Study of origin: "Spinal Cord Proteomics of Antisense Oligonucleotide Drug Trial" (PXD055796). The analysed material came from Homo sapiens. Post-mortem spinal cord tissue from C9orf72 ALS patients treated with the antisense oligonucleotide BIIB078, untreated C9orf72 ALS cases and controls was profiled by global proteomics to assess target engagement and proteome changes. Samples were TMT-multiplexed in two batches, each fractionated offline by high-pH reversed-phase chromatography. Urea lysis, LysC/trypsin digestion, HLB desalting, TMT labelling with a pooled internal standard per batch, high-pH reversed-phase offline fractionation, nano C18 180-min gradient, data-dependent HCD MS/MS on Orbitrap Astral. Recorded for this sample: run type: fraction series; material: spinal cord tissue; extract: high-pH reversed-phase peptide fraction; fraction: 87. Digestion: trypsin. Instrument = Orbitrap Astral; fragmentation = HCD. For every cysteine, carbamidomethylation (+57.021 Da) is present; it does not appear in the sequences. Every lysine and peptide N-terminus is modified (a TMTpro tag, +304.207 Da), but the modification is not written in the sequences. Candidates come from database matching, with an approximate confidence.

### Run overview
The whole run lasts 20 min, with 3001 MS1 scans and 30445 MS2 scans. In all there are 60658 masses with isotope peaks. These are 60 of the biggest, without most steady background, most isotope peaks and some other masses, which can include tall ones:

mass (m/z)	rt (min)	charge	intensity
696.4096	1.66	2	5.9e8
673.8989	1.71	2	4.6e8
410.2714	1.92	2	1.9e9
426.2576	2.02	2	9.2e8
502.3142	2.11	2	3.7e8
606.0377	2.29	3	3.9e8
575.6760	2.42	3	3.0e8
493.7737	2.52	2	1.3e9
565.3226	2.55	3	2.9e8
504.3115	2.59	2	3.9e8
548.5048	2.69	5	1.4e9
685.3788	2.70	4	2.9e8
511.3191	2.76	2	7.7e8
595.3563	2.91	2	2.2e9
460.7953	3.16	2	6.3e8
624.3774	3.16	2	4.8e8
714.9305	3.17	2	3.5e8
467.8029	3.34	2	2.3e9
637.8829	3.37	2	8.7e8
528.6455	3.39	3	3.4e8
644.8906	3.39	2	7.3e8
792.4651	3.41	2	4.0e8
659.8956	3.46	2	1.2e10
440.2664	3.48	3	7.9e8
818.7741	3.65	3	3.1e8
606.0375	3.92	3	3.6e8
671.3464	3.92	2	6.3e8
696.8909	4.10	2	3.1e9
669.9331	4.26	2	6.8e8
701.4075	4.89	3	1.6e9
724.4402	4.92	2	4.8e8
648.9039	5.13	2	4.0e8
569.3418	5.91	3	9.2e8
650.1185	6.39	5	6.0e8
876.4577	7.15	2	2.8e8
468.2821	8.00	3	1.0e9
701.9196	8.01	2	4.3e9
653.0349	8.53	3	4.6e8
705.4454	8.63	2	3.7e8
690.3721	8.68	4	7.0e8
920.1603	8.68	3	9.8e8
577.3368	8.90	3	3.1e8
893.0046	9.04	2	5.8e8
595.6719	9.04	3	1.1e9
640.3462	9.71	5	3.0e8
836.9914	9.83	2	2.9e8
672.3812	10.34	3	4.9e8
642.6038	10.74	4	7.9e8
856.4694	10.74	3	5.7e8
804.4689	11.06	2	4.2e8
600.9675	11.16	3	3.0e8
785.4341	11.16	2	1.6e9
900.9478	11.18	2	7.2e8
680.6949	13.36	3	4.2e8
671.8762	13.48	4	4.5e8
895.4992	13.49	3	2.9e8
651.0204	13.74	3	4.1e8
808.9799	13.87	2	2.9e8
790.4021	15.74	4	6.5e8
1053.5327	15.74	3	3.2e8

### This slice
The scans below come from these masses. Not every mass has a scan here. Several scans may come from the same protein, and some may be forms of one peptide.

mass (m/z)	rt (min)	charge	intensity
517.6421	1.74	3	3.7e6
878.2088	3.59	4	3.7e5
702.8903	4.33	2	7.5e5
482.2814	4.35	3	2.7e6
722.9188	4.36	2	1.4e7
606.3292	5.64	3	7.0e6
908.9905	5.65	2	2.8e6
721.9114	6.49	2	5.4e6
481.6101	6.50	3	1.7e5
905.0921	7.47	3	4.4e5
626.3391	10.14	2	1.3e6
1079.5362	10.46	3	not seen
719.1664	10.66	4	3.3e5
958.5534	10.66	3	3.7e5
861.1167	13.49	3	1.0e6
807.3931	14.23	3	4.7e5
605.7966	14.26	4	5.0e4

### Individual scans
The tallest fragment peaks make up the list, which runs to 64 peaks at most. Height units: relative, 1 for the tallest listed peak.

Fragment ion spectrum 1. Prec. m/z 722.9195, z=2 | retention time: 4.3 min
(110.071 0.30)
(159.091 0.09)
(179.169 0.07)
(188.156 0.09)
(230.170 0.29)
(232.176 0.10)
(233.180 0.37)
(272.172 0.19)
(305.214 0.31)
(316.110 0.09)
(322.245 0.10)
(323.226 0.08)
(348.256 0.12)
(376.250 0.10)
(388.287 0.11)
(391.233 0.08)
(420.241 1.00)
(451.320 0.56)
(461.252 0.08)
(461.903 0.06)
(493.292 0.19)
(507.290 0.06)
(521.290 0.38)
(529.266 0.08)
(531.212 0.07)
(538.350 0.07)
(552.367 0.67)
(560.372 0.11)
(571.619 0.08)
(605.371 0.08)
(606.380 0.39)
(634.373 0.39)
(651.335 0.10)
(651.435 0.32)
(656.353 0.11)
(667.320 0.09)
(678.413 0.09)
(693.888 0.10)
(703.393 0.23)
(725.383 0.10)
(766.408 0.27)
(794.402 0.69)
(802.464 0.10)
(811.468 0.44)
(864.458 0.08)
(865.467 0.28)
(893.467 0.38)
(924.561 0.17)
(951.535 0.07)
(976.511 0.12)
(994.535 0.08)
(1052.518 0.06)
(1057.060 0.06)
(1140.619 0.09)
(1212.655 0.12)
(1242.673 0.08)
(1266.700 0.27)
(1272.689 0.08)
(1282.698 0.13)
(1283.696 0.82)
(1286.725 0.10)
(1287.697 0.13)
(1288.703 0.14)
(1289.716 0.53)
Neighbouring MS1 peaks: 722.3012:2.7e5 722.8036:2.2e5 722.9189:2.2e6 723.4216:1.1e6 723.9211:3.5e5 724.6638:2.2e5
Proposed sequence: DTLCVTK, probability 0.99
From: Anillin (ANLN, Q9NQW6)
Interpreted peaks: 305.214: whole tag; 420.241: b1; 451.320: y1; 493.292: a2; 521.290: b2; 552.367: y2; 606.380: a3; 634.373: b3; 651.435: y3; 766.408: a4; 794.402: b4; 811.468: y4; 893.467: b5; 976.511: b6-H2O

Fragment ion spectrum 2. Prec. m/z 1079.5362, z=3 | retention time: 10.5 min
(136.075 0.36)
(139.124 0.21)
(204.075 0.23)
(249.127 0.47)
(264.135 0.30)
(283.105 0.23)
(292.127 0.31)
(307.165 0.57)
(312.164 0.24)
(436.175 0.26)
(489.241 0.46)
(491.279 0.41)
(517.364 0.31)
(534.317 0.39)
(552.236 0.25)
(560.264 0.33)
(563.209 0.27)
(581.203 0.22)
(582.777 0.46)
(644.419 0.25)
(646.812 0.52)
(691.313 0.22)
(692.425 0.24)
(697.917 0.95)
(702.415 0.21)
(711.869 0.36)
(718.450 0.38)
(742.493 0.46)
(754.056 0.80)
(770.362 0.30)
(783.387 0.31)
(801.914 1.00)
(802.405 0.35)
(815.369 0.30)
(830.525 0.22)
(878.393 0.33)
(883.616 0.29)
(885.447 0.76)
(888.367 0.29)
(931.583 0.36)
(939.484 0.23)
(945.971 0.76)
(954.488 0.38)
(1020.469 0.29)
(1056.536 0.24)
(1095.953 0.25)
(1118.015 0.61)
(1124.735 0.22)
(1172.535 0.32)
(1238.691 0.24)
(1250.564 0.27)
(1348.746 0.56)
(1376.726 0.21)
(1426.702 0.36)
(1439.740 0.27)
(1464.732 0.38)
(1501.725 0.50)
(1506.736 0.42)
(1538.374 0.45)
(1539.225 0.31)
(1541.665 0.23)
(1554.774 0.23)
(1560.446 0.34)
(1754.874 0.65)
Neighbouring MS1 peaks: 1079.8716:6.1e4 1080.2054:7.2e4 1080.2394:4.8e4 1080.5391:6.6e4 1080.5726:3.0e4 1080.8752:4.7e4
Proposed sequence: unidentified

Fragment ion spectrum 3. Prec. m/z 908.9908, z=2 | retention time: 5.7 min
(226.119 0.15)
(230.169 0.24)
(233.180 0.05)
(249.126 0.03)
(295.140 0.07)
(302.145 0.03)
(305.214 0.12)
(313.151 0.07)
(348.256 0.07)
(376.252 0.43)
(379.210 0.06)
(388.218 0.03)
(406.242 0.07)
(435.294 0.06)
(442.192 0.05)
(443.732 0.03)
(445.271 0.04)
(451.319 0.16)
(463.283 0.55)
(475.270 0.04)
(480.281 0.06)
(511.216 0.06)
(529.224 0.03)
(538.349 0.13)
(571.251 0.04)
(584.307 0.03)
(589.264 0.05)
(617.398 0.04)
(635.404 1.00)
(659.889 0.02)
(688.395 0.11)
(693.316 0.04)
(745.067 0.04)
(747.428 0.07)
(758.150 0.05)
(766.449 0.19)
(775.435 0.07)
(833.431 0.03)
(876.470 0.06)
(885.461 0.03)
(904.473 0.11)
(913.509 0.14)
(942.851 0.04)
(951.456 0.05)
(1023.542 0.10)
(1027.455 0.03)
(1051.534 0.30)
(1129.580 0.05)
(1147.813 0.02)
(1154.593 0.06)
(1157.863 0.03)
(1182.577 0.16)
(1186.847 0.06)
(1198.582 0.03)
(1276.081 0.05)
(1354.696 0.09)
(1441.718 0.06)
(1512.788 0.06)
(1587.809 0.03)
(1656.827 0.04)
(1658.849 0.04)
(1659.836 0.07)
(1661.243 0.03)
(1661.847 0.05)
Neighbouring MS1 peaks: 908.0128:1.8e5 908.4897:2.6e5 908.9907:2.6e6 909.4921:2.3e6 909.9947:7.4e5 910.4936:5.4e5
Proposed sequence: ASPQSEFMPSK, probability 0.99
From: Anillin (ANLN, Q9NQW6)
Interpreted peaks: 226.119: internal PQ; 295.140: internal SPQ-H2O; 305.214: whole tag; 313.151: internal SPQ; 348.256: a1; 376.252: b1; 435.294: a2; 442.192: internal PQSE; 445.271: b2-H2O; 451.319: y1; 463.283: b2; 538.349: y2; 589.264: internal PQSEF; 617.398: y3-H2O; 635.404: y3; 688.395: b4; 747.428: a5; 766.449: y4; 775.435: b5; 876.470: a6; 904.473: b6; 913.509: y5; 1023.542: a7; 1051.534: b7; 1129.580: y7; 1182.577: b8; 1354.696: y9; 1441.718: y10

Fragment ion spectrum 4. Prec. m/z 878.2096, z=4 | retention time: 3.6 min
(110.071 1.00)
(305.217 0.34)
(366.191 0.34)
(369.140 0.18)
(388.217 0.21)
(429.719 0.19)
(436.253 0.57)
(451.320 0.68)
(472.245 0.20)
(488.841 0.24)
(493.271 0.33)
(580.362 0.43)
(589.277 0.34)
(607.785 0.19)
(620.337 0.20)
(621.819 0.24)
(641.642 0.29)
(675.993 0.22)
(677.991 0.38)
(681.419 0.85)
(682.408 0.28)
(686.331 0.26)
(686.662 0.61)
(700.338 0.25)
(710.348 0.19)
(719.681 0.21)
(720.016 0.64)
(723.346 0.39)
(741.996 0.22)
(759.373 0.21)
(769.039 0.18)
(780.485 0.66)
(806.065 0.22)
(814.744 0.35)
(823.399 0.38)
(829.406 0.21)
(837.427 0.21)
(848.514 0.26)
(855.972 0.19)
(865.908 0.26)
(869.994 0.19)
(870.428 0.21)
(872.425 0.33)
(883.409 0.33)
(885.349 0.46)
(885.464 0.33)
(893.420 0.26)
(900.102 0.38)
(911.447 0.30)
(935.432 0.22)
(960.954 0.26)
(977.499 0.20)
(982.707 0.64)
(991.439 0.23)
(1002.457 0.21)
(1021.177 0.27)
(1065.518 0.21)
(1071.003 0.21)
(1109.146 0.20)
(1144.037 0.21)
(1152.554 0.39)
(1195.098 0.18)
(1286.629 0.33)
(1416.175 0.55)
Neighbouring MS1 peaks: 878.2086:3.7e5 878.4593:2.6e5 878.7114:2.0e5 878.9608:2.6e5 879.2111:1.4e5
Proposed sequence: MPSHQGAEQQQQQHHVFISQVVTEK, probability 0.90
From: Protein transport protein Sec31A (SEC31A, O94979)
Interpreted peaks: 110.071: imm(H); 305.217: whole tag; 436.253: b1; 451.320: y1; 580.362: y2; 620.337: b3; 681.419: y3; 686.331: b15^3; 686.662: b15^3 isotope; 780.485: y4; 806.065: b18^3; 855.972: y12-NH3^2; 883.409: b13-NH3^2; 885.464: b5; 977.499: b23^3

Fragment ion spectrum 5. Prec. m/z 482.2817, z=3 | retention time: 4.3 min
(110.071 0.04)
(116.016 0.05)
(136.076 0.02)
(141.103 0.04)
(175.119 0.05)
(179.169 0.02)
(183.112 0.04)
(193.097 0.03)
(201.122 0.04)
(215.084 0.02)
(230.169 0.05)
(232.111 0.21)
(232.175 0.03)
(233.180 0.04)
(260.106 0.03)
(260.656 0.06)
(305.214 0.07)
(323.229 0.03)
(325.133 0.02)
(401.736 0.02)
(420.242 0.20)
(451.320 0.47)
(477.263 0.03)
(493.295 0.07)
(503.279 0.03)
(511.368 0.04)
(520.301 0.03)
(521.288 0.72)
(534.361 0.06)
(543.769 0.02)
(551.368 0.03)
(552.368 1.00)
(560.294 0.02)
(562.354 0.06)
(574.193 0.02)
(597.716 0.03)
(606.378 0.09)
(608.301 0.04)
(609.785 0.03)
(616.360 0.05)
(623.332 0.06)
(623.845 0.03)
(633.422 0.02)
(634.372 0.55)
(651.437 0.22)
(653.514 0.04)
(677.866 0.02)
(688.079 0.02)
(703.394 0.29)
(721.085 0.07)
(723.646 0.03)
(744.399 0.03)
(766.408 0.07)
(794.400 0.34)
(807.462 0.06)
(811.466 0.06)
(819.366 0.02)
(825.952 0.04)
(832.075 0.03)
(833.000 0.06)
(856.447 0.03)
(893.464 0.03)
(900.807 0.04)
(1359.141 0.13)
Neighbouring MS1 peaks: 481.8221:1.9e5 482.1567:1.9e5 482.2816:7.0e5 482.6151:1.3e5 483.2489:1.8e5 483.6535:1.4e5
Same neutral mass as scan 1, at another charge and at about the same time. Shared peaks include that scan's b2, b3, b4, b5, y1, y2, y3 and y4.
Proposed sequence: DTLCVTK, probability 0.99
From: Anillin (ANLN, Q9NQW6)
Interpreted peaks: 183.112: internal VT-H2O; 201.122: internal VT; 232.111: internal CV-CO; 260.106: internal CV; 305.214: whole tag; 420.242: b1; 451.320: y1; 493.295: a2; 503.279: b2-H2O; 521.288: b2; 534.361: y2-H2O; 552.368: y2; 606.378: a3; 616.360: b3-H2O; 633.422: y3-H2O; 634.372: b3; 651.437: y3; 766.408: a4; 794.400: b4; 811.466: y4; 893.464: b5

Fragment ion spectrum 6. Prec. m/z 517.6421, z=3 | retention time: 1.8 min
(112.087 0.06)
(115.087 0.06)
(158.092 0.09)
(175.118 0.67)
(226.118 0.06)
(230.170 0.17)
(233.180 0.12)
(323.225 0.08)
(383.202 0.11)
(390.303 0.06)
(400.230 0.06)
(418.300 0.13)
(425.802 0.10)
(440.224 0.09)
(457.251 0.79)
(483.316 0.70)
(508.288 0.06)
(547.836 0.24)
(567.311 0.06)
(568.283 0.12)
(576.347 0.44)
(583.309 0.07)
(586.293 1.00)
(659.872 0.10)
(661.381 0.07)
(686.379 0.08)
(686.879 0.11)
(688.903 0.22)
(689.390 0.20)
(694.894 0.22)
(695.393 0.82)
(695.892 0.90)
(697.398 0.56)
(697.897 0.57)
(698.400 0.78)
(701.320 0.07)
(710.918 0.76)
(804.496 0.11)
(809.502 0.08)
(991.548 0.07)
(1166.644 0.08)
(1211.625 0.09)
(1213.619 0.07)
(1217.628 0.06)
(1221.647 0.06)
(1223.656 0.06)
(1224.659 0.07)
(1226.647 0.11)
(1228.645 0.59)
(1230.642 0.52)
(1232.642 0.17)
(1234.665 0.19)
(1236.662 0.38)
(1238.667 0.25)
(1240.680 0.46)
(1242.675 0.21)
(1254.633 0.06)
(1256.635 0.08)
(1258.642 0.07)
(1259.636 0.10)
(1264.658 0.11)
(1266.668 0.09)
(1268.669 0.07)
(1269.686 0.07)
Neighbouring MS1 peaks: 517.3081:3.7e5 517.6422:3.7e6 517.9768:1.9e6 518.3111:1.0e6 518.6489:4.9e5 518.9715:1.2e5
Proposed sequence: LKN[Deamidated]EGPQR, probability 0.99
From: Anillin (ANLN, Q9NQW6)
Interpreted peaks: 112.087: imm(R-NH3); 158.092: y1-NH3; 175.118: y1; 383.202: y3-NH3; 390.303: a1; 400.230: y3; 418.300: b1; 425.802: b2^2; 440.224: y4-NH3; 457.251: y4; 483.316: b3^2; 547.836: b4^2; 567.311: y7^2; 568.283: y5-H2O; 576.347: b5^2; 586.293: y5; 688.903: b7^2; 701.320: y6

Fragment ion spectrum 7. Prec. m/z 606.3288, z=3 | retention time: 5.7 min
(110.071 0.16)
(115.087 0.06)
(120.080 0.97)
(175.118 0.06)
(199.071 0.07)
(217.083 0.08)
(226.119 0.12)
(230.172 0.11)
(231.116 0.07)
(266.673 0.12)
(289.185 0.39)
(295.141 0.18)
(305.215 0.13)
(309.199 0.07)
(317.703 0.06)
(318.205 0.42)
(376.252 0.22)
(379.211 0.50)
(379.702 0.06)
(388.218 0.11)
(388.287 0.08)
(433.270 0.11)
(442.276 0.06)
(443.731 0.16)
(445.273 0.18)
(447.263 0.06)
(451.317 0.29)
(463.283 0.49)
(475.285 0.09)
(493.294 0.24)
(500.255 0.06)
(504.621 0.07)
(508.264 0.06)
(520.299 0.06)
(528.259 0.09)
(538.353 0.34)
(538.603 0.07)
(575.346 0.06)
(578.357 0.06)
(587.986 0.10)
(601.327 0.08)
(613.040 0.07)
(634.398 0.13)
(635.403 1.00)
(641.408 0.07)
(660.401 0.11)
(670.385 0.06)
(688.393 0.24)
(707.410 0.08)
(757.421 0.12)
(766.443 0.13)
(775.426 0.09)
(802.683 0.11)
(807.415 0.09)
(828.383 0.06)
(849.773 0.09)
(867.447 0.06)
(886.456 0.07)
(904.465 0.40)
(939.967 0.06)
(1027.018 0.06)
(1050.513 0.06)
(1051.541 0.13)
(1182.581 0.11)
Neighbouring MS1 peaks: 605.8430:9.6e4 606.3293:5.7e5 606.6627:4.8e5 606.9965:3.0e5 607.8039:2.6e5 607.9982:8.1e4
Same neutral mass as scan 3, in a different charge state and at about the same time. Shared peaks include scan 3's b5, b6, b7, b8, y1, y2, y3 and y4.
Proposed sequence: ASPQSEFMPSK, probability 0.99
From: Anillin (ANLN, Q9NQW6)
Interpreted peaks: 120.080: imm(F); 199.071: internal SE-H2O; 217.083: internal SE; 226.119: internal PQ; 305.215: whole tag; 309.199: y3-H2O^2; 318.205: y3^2; 376.252: b1; 445.273: b2-H2O; 451.317: y1; 463.283: b2; 538.353: y2; 635.403: y3; 660.401: a4; 670.385: b4-H2O; 688.393: b4; 757.421: b5-H2O; 766.443: y4; 775.426: b5; 886.456: b6-H2O; 904.465: b6; 1051.541: b7; 1182.581: b8

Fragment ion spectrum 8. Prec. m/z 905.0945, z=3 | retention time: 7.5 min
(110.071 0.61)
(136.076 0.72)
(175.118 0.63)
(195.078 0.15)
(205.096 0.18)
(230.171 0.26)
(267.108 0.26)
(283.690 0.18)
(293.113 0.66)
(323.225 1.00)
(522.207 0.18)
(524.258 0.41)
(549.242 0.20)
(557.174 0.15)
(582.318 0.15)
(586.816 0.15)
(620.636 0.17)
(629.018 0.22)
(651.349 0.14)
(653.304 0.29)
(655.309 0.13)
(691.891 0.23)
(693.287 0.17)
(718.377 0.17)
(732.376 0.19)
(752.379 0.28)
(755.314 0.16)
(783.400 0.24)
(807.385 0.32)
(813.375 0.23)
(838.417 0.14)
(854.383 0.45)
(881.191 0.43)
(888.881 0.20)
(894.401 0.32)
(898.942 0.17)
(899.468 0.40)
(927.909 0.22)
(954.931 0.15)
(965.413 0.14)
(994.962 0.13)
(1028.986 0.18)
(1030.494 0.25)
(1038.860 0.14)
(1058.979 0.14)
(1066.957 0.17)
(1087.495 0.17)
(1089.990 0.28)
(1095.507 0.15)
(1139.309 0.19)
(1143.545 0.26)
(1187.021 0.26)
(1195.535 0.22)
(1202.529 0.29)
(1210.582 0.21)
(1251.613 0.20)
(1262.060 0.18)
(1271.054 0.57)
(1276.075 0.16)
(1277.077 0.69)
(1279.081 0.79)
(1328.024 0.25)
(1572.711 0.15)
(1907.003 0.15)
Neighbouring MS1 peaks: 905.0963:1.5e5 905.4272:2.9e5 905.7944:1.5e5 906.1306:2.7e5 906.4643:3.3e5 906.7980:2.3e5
Proposed sequence: not identified

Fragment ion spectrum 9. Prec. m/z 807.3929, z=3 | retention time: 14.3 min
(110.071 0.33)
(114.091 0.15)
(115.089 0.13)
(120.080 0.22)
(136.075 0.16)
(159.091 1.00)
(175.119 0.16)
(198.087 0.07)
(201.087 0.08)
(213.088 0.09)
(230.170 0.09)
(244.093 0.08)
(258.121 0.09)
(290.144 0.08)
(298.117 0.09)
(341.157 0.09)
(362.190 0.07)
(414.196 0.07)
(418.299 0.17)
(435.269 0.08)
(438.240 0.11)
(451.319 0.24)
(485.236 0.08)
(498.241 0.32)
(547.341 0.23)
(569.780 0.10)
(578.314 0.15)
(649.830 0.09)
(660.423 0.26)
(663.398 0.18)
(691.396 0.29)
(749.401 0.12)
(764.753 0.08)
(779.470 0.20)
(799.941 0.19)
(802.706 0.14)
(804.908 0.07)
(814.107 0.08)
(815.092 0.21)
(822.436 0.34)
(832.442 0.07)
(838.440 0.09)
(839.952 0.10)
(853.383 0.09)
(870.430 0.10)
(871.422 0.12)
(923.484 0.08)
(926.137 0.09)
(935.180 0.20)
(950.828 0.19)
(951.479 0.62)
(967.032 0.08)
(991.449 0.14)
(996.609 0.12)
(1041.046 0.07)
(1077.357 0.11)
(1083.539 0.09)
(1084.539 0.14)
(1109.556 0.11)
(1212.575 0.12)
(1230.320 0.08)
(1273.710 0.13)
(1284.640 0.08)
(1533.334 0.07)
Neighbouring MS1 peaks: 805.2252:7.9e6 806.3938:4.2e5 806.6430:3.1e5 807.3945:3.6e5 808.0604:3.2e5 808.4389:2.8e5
Proposed sequence: GESLMEWAENVMQIHADR, probability 0.99
From: E3 ubiquitin-protein ligase HECTD1 (HECTD1, Q9ULT8)
Interpreted peaks: 110.071: imm(H); 159.091: imm(W); 175.119: y1; 290.144: y2; 414.196: internal AENV; 498.241: y4; 578.314: b3; 663.398: a4; 691.396: b4; 822.436: b5; 853.383: y7-NH3; 870.430: y7; 923.484: a6; 951.479: b6; 1083.539: y9; 1212.575: y10

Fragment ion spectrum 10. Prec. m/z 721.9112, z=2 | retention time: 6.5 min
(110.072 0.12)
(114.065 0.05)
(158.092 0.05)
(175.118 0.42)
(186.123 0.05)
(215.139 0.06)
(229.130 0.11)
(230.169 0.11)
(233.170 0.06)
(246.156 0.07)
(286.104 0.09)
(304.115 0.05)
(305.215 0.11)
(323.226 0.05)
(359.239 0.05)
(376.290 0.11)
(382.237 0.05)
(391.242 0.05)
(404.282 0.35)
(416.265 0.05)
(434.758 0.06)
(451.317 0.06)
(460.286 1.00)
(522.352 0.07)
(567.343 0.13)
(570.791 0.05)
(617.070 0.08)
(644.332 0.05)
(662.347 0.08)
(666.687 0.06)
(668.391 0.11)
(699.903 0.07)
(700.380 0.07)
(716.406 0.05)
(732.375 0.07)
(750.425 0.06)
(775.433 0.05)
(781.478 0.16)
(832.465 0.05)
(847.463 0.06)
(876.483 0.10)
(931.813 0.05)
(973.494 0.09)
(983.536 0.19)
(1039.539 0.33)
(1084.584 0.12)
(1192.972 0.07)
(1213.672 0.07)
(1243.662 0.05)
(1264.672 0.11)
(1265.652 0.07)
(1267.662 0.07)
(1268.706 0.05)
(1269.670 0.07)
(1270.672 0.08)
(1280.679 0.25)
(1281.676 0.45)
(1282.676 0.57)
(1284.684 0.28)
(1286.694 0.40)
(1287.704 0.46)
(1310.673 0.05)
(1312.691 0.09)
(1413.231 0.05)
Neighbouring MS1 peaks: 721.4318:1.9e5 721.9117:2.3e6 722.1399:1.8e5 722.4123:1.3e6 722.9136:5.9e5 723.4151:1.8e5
Proposed sequence: VYTISDTIAR, probability 0.99
From: Leucine--tRNA ligase, mitochondrial (LARS2, Q15031)
Interpreted peaks: 158.092: y1-NH3; 175.118: y1; 215.139: internal TI; 229.130: y2-NH3; 246.156: y2; 286.104: internal SDT-H2O; 304.115: internal SDT; 305.215: whole tag; 359.239: y3; 376.290: a1; 404.282: b1; 460.286: y4; 567.343: b2; 644.332: y6-H2O; 662.347: y6; 668.391: b3; 775.433: y7; 781.478: b4; 876.483: y8; 983.536: b6; 1039.539: y9; 1084.584: b7; 1268.706: b9

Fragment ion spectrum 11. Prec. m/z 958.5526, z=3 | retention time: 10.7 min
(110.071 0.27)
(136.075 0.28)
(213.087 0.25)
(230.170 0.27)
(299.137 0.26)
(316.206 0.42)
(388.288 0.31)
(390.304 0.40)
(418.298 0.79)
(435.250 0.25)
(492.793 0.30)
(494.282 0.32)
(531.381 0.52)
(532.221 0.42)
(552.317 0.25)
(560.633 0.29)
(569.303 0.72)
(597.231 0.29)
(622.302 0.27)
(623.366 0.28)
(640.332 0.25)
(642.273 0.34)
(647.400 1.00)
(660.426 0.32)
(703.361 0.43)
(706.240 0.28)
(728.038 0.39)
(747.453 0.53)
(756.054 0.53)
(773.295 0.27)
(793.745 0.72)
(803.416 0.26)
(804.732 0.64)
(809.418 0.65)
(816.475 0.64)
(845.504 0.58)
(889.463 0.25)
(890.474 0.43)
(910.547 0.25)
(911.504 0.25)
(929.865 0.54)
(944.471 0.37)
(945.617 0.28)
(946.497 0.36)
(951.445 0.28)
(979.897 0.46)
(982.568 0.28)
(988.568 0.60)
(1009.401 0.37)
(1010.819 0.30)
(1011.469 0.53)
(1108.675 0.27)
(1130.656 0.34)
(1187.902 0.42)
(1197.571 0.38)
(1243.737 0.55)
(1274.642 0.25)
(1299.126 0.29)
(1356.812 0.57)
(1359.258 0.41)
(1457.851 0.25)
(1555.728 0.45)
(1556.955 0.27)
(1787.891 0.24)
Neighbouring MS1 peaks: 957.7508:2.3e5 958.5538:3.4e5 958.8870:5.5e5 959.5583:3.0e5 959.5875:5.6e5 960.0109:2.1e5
Proposed sequence: ILESSPGVTEVTIIEKPPAER, probability 0.99
From: Tubulin polyglutamylase complex subunit 2 (TPGS2, Q68CL5)
Interpreted peaks: 390.304: a1; 418.298: b1; 492.793: y6-NH3^2; 531.381: b2; 569.303: y5; 660.426: b3; 747.453: b4; 816.475: b5-H2O; 988.568: b7; 1130.656: y7; 1243.737: y8; 1356.812: y9; 1457.851: y10; 1556.955: y11

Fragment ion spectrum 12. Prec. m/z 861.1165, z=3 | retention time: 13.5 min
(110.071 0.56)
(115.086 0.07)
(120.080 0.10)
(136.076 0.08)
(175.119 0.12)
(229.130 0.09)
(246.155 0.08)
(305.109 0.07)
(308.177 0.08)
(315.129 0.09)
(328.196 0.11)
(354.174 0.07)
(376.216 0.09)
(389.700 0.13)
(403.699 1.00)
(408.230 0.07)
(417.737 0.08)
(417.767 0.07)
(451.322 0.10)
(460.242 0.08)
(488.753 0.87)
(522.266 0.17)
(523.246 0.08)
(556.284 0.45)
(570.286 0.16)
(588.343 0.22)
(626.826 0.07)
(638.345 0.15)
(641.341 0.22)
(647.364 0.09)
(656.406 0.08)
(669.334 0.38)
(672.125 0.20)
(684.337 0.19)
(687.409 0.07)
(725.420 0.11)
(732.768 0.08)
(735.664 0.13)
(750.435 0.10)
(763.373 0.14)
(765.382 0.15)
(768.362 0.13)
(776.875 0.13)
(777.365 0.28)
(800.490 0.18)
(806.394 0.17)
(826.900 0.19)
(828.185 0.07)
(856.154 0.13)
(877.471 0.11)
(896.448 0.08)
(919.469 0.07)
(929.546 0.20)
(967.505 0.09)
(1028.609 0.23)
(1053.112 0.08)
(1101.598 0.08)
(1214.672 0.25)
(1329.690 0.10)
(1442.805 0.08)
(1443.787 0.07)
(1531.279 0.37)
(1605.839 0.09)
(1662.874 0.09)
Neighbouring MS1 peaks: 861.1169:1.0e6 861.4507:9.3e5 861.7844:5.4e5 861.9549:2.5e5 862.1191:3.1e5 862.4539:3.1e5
Proposed sequence: CGFHLGYLDGEVELVSGVVAR, probability 0.99
From: Synaptic vesicle membrane protein VAT-1 homolog (VAT1, Q99536)
Interpreted peaks: 110.071: imm(H); 120.080: imm(F); 136.076: imm(Y); 175.119: y1; 229.130: y2-NH3; 246.155: y2; 328.196: y3-NH3; 403.699: b4^2; 460.242: b5^2; 488.753: b6^2; 522.266: b2; 570.286: b7^2; 588.343: y6; 626.826: b8^2; 638.345: y18^3; 641.341: a3; 669.334: b3; 684.337: b9^2; 687.409: y7; 768.362: b11-H2O^2; 777.365: b11^2; 800.490: y8; 806.394: b4; 826.900: b12^2; 919.469: b5; 929.546: y9; 1028.609: y10; 1214.672: y12; 1329.690: y13; 1442.805: y14; 1605.839: y15; 1662.874: y16

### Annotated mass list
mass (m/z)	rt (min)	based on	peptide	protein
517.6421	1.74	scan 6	LKN[Deamidated]EGPQR	ANLN
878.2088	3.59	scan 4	MPSHQGAEQQQQQHHVFISQVVTEK	SEC31A
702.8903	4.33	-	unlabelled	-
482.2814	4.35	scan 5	DTLCVTK	ANLN
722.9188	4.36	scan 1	DTLCVTK	ANLN
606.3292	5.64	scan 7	ASPQSEFMPSK	ANLN
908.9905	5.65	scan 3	ASPQSEFMPSK	ANLN
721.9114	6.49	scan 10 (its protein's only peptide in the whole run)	VYTISDTIAR	LARS2 (rests on one peptide)
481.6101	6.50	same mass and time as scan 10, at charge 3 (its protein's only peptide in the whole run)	VYTISDTIAR	LARS2 (rests on one peptide)
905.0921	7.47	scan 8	unlabelled	-
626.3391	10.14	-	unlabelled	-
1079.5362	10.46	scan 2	unlabelled	-
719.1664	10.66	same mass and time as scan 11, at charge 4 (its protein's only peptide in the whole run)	ILESSPGVTEVTIIEKPPAER	TPGS2 (rests on one peptide)
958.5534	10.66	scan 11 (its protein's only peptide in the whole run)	ILESSPGVTEVTIIEKPPAER	TPGS2 (rests on one peptide)
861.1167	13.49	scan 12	CGFHLGYLDGEVELVSGVVAR	VAT1
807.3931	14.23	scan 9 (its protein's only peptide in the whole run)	GESLMEWAENVMQIHADR	HECTD1 (rests on one peptide)
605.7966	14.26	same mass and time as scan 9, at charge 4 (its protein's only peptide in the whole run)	GESLMEWAENVMQIHADR	HECTD1 (rests on one peptide)

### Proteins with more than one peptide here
- Scans 1, 3, 5, 6 and 7: 3 peptides of Anillin (ANLN, Q9NQW6). These scans cover residues 780-787, 791-801 and 1078-1084 of its 1124 residues.